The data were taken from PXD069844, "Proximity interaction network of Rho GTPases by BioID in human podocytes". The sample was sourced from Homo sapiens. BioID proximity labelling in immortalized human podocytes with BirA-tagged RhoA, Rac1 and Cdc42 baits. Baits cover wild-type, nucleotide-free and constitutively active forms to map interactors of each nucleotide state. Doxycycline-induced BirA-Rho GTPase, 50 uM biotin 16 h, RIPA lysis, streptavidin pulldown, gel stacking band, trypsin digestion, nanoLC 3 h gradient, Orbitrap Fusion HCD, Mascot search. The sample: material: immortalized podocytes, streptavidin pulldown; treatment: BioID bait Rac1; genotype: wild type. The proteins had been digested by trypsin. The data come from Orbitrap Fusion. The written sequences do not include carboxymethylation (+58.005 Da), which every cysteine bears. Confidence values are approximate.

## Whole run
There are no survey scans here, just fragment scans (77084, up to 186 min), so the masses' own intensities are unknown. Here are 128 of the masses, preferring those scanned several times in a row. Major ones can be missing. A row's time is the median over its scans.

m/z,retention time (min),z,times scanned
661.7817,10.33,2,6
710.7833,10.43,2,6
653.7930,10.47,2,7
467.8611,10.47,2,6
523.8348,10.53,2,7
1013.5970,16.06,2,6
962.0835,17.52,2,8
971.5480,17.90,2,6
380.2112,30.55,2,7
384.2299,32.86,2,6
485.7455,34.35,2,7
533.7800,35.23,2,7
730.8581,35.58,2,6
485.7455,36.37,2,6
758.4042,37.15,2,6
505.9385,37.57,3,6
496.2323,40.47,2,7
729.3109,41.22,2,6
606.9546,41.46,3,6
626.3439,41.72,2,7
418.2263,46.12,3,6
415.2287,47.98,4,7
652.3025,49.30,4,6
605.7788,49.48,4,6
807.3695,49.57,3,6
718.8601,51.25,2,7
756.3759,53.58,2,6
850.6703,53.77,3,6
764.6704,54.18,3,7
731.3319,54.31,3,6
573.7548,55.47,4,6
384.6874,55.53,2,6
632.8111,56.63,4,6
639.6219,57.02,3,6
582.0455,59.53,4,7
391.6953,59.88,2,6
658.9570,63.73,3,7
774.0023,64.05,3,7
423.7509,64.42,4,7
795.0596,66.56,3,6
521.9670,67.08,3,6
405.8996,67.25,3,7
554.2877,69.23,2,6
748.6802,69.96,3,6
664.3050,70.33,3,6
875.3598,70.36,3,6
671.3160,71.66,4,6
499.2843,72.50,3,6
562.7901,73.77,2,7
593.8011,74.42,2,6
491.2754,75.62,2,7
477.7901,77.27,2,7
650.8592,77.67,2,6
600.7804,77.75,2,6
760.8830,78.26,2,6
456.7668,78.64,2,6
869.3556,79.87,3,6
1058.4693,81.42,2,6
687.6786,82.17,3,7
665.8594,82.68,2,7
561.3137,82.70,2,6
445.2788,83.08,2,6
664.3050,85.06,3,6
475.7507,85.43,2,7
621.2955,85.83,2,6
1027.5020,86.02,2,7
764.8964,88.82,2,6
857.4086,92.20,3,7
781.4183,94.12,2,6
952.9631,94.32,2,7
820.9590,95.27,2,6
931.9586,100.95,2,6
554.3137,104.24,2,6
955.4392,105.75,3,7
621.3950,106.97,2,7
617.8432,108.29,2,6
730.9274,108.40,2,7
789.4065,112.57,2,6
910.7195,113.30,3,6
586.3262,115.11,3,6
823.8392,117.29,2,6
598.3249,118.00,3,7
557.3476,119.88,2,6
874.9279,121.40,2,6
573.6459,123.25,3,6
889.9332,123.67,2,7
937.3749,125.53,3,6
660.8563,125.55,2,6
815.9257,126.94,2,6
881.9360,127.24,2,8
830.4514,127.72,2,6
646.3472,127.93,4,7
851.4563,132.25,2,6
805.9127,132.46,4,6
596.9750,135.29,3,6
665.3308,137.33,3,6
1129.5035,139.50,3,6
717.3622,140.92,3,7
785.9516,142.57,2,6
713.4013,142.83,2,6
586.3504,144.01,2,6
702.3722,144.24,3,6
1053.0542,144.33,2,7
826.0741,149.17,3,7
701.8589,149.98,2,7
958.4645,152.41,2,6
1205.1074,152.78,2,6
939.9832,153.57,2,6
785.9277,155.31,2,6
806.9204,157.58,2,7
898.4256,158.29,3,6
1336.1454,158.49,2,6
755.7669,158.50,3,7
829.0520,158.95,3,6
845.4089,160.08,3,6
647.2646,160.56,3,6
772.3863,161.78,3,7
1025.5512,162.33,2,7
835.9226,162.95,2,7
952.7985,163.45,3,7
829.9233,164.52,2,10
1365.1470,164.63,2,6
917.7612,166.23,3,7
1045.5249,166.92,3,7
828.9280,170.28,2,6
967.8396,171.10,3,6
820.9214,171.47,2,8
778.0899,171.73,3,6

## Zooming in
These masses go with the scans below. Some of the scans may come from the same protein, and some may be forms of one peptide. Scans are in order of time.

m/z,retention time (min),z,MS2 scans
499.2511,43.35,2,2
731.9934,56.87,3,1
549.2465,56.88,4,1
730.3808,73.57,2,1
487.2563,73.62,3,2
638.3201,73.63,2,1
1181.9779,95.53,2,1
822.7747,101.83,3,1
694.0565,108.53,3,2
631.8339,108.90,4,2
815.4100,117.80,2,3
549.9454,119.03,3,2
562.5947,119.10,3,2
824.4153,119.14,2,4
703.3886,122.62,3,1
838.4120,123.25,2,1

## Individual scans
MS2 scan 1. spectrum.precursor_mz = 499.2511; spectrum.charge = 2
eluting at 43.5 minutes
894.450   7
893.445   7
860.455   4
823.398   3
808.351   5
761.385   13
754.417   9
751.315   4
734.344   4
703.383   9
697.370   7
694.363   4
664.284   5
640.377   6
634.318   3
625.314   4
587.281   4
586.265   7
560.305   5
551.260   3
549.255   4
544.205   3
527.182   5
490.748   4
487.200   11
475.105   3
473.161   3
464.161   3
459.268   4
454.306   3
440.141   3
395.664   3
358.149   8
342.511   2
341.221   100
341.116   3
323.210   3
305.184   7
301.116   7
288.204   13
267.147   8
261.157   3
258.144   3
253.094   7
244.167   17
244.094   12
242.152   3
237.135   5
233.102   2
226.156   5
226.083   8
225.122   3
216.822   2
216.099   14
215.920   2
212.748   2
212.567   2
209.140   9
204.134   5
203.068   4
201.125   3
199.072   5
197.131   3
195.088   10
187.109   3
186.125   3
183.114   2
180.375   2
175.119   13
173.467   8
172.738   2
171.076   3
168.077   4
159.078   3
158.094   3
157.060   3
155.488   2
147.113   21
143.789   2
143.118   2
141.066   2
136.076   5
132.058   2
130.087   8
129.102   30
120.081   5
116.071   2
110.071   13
Peptide candidates: {"NENDAIPPK": "99%"}
Annotated peaks: y_1-H2O 129.102, y_1-NH3 130.087, y_1 147.113, a_2 216.099, b_2-H2O 226.083, y_2-H2O 226.156, b_2 244.094, y_2 244.167, int(NDA) 301.116, y_3-H2O 323.210, b_3-NH3 341.116, y_3 341.221, y_4 454.306, b_4 473.161, precursor-NH3++ 490.748, b_5-NH3 527.182, b_5 544.205, y_6 640.377, y_7 754.417

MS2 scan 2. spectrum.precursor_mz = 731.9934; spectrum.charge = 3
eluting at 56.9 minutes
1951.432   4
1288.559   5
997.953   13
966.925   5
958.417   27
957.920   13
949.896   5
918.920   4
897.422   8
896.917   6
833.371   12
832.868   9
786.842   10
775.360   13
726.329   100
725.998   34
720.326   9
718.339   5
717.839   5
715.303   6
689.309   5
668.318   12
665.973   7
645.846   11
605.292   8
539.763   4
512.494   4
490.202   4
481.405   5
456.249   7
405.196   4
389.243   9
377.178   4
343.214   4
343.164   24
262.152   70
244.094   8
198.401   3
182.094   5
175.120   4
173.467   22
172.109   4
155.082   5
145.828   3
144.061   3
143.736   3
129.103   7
Peptide candidates: {"QASDKDDRPFQGEDVEN[Deamidated]SR": "99%"}
Annotated peaks: a_2 172.109, y_1 175.120, b_2-H2O 182.094, y_2 262.152, y_3 377.178, y_5 605.292, y_18+++ 689.309, y_12++ 717.839, y_12++ 13C 718.339, y_6 720.326, precursor-H2O+++ 725.998, precursor-NH3+++ 726.329, y_13++ 775.360, b_14-NH3++ 786.842, y_14++ 832.868, y_14++ 13C 833.371, y_15++ 896.917, y_15++ 13C 897.422, b_17-H2O++ 957.920, b_17-NH3++ 958.417, b_17++ 966.925, y_17++ 997.953

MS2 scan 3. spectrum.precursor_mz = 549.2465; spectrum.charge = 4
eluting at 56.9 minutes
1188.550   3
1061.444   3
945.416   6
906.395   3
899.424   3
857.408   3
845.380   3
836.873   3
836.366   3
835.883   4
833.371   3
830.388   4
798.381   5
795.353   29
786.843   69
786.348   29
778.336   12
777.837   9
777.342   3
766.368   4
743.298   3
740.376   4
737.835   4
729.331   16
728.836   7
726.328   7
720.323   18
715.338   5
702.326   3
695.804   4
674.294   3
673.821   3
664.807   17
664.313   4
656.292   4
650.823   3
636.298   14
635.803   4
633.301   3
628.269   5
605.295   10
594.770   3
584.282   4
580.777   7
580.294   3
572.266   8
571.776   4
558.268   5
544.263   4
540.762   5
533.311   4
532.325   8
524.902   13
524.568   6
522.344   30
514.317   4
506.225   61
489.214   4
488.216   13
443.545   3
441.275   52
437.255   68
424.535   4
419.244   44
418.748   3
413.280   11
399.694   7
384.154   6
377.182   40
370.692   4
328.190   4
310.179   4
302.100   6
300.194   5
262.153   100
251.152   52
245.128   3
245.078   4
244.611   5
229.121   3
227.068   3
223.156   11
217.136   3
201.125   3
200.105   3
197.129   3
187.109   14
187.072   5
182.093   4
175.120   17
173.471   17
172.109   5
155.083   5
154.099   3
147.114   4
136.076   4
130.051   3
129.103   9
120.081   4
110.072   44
The same neutral mass as scan 2, in a different charge state and at about the same time. Shared peaks include that scan's y_1, y_2, y_3, y_5 and y_6.
Peptide candidates: {"QASDKDDRPFQGEDVEN[Deamidated]SR": "99%"}
Annotated peaks: imm F 120.081, a_2 172.109, y_1 175.120, b_2-H2O 182.093, int(GE) 187.072, b_2 200.105, int(VE-CO) 201.125, int(ED-H2O) 227.068, int(VE) 229.121, y_4-H2O++ 244.611, int(ED) 245.078, y_2-NH3 245.128, y_2 262.153, int(GED) 302.100, y_3 377.182, b_4-H2O 384.154, y_4-H2O 488.216, y_4 506.225, b_10-H2O++ 571.776, b_10-NH3++ 572.266, b_10++ 580.777, y_5 605.295, b_6-NH3 628.269, b_11-H2O++ 635.803, b_11-NH3++ 636.298, b_12-H2O++ 664.313, b_12-NH3++ 664.807, y_6 720.323, b_13-H2O++ 728.836, b_13-NH3++ 729.331, b_13++ 737.835, b_7-NH3 743.298, b_14-H2O++ 786.348, b_14-NH3++ 786.843, b_14++ 795.353, b_15-H2O++ 835.883, y_8 906.395

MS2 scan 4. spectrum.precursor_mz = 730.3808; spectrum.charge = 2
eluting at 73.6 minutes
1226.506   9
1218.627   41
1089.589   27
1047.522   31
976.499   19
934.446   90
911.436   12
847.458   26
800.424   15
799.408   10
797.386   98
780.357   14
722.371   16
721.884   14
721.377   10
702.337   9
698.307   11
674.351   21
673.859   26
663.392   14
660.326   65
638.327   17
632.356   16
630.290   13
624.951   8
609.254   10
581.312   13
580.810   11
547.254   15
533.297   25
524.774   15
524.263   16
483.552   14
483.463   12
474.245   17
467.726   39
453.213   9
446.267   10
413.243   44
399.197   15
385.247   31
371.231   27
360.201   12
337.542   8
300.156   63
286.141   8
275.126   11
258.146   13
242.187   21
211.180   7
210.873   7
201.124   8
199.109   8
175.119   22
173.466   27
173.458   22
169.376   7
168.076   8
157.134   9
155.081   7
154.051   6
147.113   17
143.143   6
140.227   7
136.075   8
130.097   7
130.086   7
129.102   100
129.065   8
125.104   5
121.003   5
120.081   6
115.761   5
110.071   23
Peptide candidates: {"LADIIHHWNANR": "99%"}
Annotated peaks: imm H 110.071, a_2 157.134, y_1 175.119, int(HH) 275.126, b_3 300.156, y_3 360.201, a_4 385.247, y_6++ 399.197, b_4 413.243, y_7++ 467.726, y_4 474.245, y_8++ 524.263, y_9++ 580.810, y_9++ 13C 581.312, y_10++ 638.327, y_5 660.326, b_6 663.392, precursor-H2O++ 721.377, precursor-H2O++ 13C 721.884, y_6-NH3 780.357, y_6 797.386, y_7 934.446, y_8 1047.522
Probable co-eluting peptide: LKELESQVSGLEK, charge 2, m/z 730.40; its peaks: y_1 147.113, b_2 242.187, b_3 371.231, y_4 446.267, y_5 533.297, y_8 847.458, y_9 976.499, y_10 1089.589, y_11 1218.627

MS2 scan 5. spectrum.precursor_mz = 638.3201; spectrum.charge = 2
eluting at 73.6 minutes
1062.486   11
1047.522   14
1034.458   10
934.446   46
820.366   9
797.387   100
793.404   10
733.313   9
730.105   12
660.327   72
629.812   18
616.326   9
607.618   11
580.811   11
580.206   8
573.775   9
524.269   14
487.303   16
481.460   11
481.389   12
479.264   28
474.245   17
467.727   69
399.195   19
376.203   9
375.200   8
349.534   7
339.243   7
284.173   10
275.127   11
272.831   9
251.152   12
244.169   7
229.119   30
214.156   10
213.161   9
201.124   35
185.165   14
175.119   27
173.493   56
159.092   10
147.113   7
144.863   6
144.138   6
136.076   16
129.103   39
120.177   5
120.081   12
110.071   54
Relative to scan 4, this peptide measures about 184.12 Da lighter. The peaks in common include that scan's y_5, y_6, y_6++, y_7, y_7++, y_8, y_8++ and y_9++. Shifted by that mass: scan 4's b_4 to 229.119 (b_2 here), b_6 to 479.264 (b_4 here).
Peptide candidates: {"DIIHHWNANR": "99%"}
Annotated peaks: imm H 110.071, imm W 159.092, y_1 175.119, a_2 201.124, b_2 229.119, int(IH) 251.152, int(HH) 275.127, y_6++ 399.195, y_7++ 467.727, y_4 474.245, b_4 479.264, y_8++ 524.269, y_9++ 580.811, b_5 616.326, precursor-NH3++ 629.812, y_5 660.327, y_6 797.387, y_7 934.446, y_8 1047.522

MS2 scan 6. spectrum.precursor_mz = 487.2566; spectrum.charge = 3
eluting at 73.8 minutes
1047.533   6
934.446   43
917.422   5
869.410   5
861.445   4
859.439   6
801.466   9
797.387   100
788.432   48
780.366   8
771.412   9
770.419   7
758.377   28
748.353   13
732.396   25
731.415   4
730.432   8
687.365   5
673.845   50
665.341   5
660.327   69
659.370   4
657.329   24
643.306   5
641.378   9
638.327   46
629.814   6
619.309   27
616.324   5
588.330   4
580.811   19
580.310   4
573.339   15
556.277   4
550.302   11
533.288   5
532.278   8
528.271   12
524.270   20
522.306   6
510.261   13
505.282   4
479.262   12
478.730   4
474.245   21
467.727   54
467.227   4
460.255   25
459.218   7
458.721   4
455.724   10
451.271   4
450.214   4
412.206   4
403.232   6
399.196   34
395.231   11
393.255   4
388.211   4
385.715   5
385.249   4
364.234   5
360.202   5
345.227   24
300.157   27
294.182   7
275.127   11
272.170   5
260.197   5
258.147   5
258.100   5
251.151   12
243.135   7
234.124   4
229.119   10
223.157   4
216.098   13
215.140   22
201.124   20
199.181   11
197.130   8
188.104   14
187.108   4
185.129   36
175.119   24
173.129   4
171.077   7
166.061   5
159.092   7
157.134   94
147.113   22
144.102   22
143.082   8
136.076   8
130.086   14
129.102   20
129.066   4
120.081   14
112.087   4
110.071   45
Same neutral mass as scan 4, at another charge and at about the same time. Shared peaks include scan 4's y_6, y_6++, y_7, y_7++, y_8, y_8++, y_9++ and y_10++.
Peptide candidates: {"LADIIHHWNANR": "99%"}
Annotated peaks: imm H 110.071, imm R-NH3 112.087, a_2 157.134, imm W 159.092, y_1 175.119, b_2 185.129, int(DI-CO) 201.124, int(IH-CO) 223.157, int(DI) 229.119, int(IH) 251.151, int(HH) 275.127, b_3 300.157, y_3 360.202, int(IIH) 364.234, int(IHH) 388.211, b_4-H2O 395.231, y_6++ 399.196, y_7-NH3++ 459.218, y_7++ 467.727, y_4 474.245, int(DIIH) 479.262, y_8++ 524.270, y_9++ 580.811, y_10-NH3++ 629.814, y_10++ 638.327, y_5-NH3 643.306, y_5 660.327, y_11++ 673.845, y_6-NH3 780.366, y_6 797.387, y_7-NH3 917.422, y_7 934.446, y_8 1047.533

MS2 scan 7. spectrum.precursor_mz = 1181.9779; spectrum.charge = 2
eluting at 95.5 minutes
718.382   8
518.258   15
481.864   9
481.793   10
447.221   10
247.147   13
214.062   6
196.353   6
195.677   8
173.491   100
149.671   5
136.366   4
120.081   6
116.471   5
Peptide candidates: {"FVAYNEEEEEEDCSLAGQDK": "60%", "something unlisted": "40%"}
Annotated peaks: imm F 120.081, b_2 247.147, y_4 447.221, y_5 518.258, y_7 718.382

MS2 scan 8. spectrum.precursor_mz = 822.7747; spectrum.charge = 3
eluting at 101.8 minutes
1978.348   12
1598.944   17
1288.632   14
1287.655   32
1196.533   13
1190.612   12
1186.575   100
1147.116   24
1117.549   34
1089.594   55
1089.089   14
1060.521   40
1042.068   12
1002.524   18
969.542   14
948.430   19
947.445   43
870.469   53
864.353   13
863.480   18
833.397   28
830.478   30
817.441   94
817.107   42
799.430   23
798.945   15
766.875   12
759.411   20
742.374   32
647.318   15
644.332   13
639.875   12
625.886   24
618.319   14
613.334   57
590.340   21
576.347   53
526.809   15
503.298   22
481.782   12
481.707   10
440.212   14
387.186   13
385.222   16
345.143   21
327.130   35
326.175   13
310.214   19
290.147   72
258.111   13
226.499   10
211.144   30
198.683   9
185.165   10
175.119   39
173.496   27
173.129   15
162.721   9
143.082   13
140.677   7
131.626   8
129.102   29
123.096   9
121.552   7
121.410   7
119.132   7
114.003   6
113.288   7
Peptide candidates: {"RLDIDEKPLVVQLNWNKDDR": "99%"}
Annotated peaks: y_1 175.119, y_2 290.147, int(PLV) 310.214, b_3 385.222, b_10++ 590.340, b_5 613.334, b_11++ 639.875, y_10++ 644.332, y_5 647.318, b_6 742.374, precursor-NH3+++ 817.107, precursor-NH3+++ 13C 817.441, y_6 833.397, b_7 870.469, y_7 947.445, y_8 1060.521, b_18++ 1089.089, y_19-NH3++ 1147.116, y_10 1287.655

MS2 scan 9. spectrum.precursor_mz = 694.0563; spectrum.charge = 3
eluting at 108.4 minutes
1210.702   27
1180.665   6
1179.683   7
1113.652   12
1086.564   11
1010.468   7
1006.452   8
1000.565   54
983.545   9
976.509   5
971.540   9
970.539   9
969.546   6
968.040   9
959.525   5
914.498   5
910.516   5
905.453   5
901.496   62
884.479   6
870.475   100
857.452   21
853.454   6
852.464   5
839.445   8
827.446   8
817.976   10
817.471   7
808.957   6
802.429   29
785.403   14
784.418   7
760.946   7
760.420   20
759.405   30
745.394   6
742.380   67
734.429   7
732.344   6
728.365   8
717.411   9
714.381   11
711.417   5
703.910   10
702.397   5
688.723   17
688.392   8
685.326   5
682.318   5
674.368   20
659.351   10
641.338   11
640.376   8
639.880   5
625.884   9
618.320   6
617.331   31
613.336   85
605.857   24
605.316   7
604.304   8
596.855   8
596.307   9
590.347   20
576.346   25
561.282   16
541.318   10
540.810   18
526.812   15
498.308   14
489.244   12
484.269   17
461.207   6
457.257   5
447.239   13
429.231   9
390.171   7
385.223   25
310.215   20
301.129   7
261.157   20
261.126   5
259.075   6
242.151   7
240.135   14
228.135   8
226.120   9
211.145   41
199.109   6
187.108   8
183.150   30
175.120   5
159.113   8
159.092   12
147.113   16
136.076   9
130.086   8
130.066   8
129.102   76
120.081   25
Relative to scan 8, the neutral mass is about 386.16 Da lighter. The peaks in common include scan 8's b_3, b_5, b_6, b_7, b_10++ and b_11++. Moved by the same mass: scan 8's y_5 to 261.157 (y_2 here), y_6 to 447.239 (y_3 here), y_7 to 561.282 (y_4 here), y_8 to 674.368 (y_5 here), y_10 to 901.496 (y_7 here).
Peptide candidates: {"RLDIDEKPLVVQLNWNK": "99%"}
Annotated peaks: y_1-H2O 129.102, y_1-NH3 130.086, y_1 147.113, imm W 159.092, int(PL-CO) 183.150, int(PL) 211.145, int(VQ) 228.135, int(QL) 242.151, y_2 261.157, int(PLV) 310.215, b_3 385.223, y_3-H2O 429.231, y_3 447.239, b_8++ 484.269, b_4 498.308, b_9++ 540.810, y_4 561.282, b_10++ 590.347, b_5-NH3 596.307, y_10++ 605.857, b_5 613.336, b_11++ 639.880, y_5 674.368, precursor-NH3+++ 688.392, precursor-NH3+++ 13C 688.723, b_12++ 703.910, a_6 714.381, y_12++ 734.429, b_6 742.380, y_6-NH3 785.403, y_6 802.429, b_14-NH3++ 808.957, b_14++ 817.471, b_14++ 13C 817.976, b_7-H2O 852.464, b_7-NH3 853.454, b_7 870.475, y_7-NH3 884.479, y_7 901.496, b_15++ 910.516, y_8-NH3 983.545, y_8 1000.565, y_9 1113.652, b_10 1179.683, y_10 1210.702

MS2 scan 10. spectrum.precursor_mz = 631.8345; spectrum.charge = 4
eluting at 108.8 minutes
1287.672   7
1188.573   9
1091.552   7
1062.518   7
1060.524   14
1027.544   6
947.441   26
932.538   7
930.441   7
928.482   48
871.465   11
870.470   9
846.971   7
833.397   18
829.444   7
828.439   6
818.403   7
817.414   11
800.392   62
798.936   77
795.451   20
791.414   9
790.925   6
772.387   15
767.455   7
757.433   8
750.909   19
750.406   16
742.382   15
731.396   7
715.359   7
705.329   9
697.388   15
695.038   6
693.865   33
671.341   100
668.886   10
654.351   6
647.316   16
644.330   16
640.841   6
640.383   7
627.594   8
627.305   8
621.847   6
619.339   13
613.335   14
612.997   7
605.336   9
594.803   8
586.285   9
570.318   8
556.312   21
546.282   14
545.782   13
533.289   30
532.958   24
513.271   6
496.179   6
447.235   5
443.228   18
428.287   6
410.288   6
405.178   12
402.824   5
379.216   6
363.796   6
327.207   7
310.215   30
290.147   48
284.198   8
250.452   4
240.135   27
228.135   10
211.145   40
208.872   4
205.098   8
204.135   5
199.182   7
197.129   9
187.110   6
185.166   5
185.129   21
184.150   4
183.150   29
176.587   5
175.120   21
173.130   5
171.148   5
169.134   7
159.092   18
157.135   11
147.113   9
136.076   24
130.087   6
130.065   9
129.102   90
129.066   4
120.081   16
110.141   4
Peptide candidates: none found

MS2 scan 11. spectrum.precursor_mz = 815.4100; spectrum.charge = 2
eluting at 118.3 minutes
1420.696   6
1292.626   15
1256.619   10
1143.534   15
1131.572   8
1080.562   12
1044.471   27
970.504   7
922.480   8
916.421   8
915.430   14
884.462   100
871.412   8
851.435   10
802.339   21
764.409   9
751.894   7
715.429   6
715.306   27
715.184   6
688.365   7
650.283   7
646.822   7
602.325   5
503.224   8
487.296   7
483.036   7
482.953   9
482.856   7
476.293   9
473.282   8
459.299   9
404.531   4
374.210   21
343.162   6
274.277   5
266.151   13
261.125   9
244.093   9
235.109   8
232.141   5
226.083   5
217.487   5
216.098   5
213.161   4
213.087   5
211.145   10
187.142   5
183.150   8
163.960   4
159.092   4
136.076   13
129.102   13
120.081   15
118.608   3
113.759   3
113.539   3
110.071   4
Peptide candidates: {"LPYLVELSPDGSD[Dehydrated]SR": "40%", "LPYLVELSPDGS[Dehydrated]DSR": "20%", "LPYLVELSPDGSDS[Dehydrated]R": "20%", "something unlisted": "20%"}
Annotated peaks (first sequence): imm Y 136.076, a_2 183.150, b_2 211.145, b_3 374.210, a_4 459.299, int(PYLV) 473.282, b_4 487.296, y_5 503.224, int(PYLVE) 602.325, y_7 715.306, y_8 802.339, y_9 915.430, y_10 1044.471, y_11 1143.534, y_12 1256.619

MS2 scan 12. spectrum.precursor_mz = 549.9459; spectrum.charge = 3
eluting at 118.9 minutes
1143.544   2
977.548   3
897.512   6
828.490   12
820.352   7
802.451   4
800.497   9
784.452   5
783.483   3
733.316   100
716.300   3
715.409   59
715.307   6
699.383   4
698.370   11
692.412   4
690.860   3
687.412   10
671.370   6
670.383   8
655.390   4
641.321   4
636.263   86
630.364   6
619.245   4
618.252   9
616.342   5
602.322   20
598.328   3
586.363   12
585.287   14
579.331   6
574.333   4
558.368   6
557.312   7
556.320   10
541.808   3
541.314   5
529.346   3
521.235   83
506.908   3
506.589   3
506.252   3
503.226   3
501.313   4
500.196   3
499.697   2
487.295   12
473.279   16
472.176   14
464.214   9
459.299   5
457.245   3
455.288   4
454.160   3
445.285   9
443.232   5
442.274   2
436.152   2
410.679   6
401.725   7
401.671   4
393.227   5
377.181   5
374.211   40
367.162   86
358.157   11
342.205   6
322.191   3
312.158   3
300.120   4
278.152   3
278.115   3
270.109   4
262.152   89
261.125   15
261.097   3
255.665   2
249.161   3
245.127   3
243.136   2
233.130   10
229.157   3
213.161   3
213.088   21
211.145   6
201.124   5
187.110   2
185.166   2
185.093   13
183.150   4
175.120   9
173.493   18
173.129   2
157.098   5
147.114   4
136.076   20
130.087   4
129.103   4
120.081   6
Peptide candidates: {"LPYLVELSPDGSDSR": "99%"}
Annotated peaks: imm Y 136.076, int(SP-CO) 157.098, int(LS-CO) 173.129, y_1 175.120, a_2 183.150, int(SP) 185.093, int(LV-CO) 185.166, int(LS) 201.124, b_2 211.145, int(PD) 213.088, int(LV) 213.161, int(EL) 243.136, y_2-NH3 245.127, y_5++ 261.125, y_2 262.152, int(PDG) 270.109, int(SPD) 300.120, int(LVE) 342.205, y_7-H2O++ 358.157, y_7++ 367.162, b_3 374.211, y_3 377.181, y_8-H2O++ 401.671, y_8++ 410.679, int(LVEL) 455.288, a_4 459.299, y_4 464.214, int(PYLV) 473.279, b_4 487.295, y_5-H2O 503.226, y_5 521.235, a_5 558.368, b_5 586.363, int(PYLVE) 602.322, y_6-H2O 618.252, y_6 636.263, a_6 687.412, y_7-H2O 715.307, b_6 715.409, y_7 733.316, a_7 800.497, y_8 820.352, b_7 828.490, b_8-H2O 897.512, y_11-H2O 1143.544

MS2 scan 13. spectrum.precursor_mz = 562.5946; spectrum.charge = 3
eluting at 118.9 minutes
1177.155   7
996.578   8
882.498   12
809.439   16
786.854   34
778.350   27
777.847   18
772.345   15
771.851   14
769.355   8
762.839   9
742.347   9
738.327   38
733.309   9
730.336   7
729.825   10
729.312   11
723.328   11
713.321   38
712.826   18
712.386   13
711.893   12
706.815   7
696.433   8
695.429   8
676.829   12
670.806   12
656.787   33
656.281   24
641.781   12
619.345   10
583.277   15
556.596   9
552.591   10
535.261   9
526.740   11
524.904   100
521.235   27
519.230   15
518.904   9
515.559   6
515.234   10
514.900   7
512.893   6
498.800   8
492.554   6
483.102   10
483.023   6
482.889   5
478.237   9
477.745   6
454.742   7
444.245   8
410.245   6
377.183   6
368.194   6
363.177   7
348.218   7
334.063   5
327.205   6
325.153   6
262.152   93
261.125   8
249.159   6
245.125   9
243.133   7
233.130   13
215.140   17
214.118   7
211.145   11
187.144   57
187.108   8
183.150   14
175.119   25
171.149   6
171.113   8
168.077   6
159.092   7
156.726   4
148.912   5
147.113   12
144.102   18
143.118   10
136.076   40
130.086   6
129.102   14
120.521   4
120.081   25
Against scan 12, this peptide measures about 37.95 Da heavier. Recurring here: scan 12's b_2, y_1, y_2, y_3, y_5 and y_7.
Peptide candidates: {"LPYLVELSPDGSDSR and a calcium ion in place of two protons (+37.947 Da), position not fixed by the fragments": "90%"}
Annotated peaks: imm Y 136.076, y_1 175.119, a_2 183.150, b_2 211.145, y_2-NH3 245.125, y_2 262.152, y_3 377.183, y_13+++ 492.554, y_5 521.235, y_14+++ 524.904, precursor-H2O+++ 556.596, y_12++ 656.787, y_13-H2O++ 729.312, y_7 733.309, y_13++ 738.327, y_14-H2O++ 777.847, y_14-H2O++ 13C 778.350, y_14++ 786.854

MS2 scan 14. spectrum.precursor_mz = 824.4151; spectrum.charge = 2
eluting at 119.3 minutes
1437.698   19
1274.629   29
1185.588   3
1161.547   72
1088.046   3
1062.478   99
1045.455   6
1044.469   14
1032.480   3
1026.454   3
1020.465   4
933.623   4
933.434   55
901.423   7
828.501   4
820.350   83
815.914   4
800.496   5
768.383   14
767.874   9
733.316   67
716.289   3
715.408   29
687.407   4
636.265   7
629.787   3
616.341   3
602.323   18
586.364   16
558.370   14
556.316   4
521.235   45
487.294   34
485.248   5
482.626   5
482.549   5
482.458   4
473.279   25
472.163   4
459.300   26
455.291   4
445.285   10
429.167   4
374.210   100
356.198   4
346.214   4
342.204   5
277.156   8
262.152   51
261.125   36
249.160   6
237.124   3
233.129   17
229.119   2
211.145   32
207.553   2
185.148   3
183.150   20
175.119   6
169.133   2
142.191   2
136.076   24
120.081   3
The same neutral mass as scan 12, at another charge and at about the same time. Recurring here: that scan's b_5, b_6, y_1, y_2, y_5, y_6, y_7 and y_8.
Peptide candidates: {"LPYLVELSPDGSDSR": "99%"}
Annotated peaks: imm Y 136.076, y_1 175.119, a_2 183.150, b_2 211.145, int(VE) 229.119, int(PY-CO) 233.129, int(YL-CO) 249.160, int(PY) 261.125, y_2 262.152, int(YL) 277.156, int(LVE) 342.204, a_3 346.214, b_3-H2O 356.198, b_3 374.210, int(LVEL) 455.291, a_4 459.300, int(PYLV) 473.279, b_4 487.294, y_5 521.235, a_5 558.370, b_5 586.364, int(PYLVE) 602.323, y_6 636.265, b_6 715.408, y_7-NH3 716.289, y_7 733.316, y_14++ 767.874, precursor-NH3++ 815.914, y_8 820.350, y_9 933.434, y_10-H2O 1044.469, y_10-NH3 1045.455, y_10 1062.478, y_11 1161.547, y_12 1274.629, y_13 1437.698

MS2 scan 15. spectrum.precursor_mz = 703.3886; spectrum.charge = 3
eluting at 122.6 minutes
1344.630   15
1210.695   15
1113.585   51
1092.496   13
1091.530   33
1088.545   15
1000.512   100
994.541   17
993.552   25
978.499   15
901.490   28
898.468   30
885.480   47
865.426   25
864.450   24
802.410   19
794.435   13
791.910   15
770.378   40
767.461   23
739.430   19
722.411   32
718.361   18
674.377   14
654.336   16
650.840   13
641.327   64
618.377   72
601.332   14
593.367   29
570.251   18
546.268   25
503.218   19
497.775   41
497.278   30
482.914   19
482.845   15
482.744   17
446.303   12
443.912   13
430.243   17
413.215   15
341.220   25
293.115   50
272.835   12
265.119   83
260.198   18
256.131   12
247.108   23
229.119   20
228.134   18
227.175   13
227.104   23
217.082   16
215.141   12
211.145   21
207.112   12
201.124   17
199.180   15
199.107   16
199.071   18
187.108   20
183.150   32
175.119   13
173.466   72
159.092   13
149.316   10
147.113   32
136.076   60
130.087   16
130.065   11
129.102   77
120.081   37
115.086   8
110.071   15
Peptide candidates: {"[Formyl]-RLDIDEKPLVVQLNWNK": "35%", "something unlisted": "65%"}
Annotated peaks: y_1-H2O 129.102, y_1-NH3 130.087, y_1 147.113, imm W 159.092, b_3++ 207.112, b_3 413.215, b_5 641.327, b_6 770.378, y_6 802.410, b_7 898.468, y_7 901.490, b_8-NH3 978.499, y_10 1210.695

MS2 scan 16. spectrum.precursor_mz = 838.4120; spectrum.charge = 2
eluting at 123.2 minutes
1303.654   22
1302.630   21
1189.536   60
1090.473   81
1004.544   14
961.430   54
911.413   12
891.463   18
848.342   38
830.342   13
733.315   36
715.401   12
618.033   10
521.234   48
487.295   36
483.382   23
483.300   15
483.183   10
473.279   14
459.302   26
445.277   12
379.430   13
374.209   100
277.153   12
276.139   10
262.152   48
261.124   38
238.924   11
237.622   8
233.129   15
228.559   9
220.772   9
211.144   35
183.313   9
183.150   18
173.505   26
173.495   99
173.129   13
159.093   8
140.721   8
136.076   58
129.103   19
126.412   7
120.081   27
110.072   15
Relative to scan 12, this peptide measures about 27.99 Da heavier. The peaks in common include that scan's b_2, b_3, b_4, b_6, y_2, y_5 and y_7. Shifted by that mass: scan 12's y_8 to 848.342.
Peptide candidates: {"LPYLVELS[Formyl]PDGSDSR": "90%"}
Annotated peaks: imm Y 136.076, a_2 183.150, b_2 211.144, int(PY-CO) 233.129, int(PY) 261.124, y_2 262.152, b_3 374.209, a_4 459.302, int(PYLV) 473.279, b_4 487.295, y_5 521.234, b_6 715.401, y_7 733.315, y_8-H2O 830.342, y_8 848.342, y_9 961.430, y_10 1090.473, y_11 1189.536, y_12 1302.630

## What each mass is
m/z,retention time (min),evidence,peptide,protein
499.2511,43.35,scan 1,NENDAIPPK,AFDN
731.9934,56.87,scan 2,QASDKDDRPFQGEDVEN[Deamidated]SR,AFDN
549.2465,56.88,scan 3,QASDKDDRPFQGEDVEN[Deamidated]SR,AFDN
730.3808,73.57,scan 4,LADIIHHWNANR,AFDN
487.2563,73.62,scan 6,LADIIHHWNANR,AFDN
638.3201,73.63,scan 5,DIIHHWNANR,AFDN
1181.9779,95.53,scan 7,FVAYNEEEEEEDCSLAGQDK (uncertain),"a variant or close relative of AFDN, if the peptide is right"
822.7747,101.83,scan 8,RLDIDEKPLVVQLNWNKDDR,AFDN
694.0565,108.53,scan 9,RLDIDEKPLVVQLNWNK,AFDN
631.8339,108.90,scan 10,unknown,-
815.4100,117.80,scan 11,LPYLVELSPDGSD[Dehydrated]SR (site uncertain),a variant or close relative of AFDN
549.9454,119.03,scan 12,LPYLVELSPDGSDSR,a variant or close relative of AFDN
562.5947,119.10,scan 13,LPYLVELSPDGSDSR with a calcium ion in place of two protons (+37.947 Da); the site is not settled,a variant or close relative of AFDN
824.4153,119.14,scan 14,LPYLVELSPDGSDSR,a variant or close relative of AFDN
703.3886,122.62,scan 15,[Formyl]-RLDIDEKPLVVQLNWNK (only a guess),"AFDN, if the peptide is right"
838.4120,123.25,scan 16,LPYLVELS[Formyl]PDGSDSR,a variant or close relative of AFDN

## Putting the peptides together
- Scans 1, 2, 3, 4, 5, 6, 8, 9, 11, 12, 13, 14 and 16: 7 peptides of Afadin (AFDN, P55196) or of its close relatives. Scans 7 and 15 may belong here too.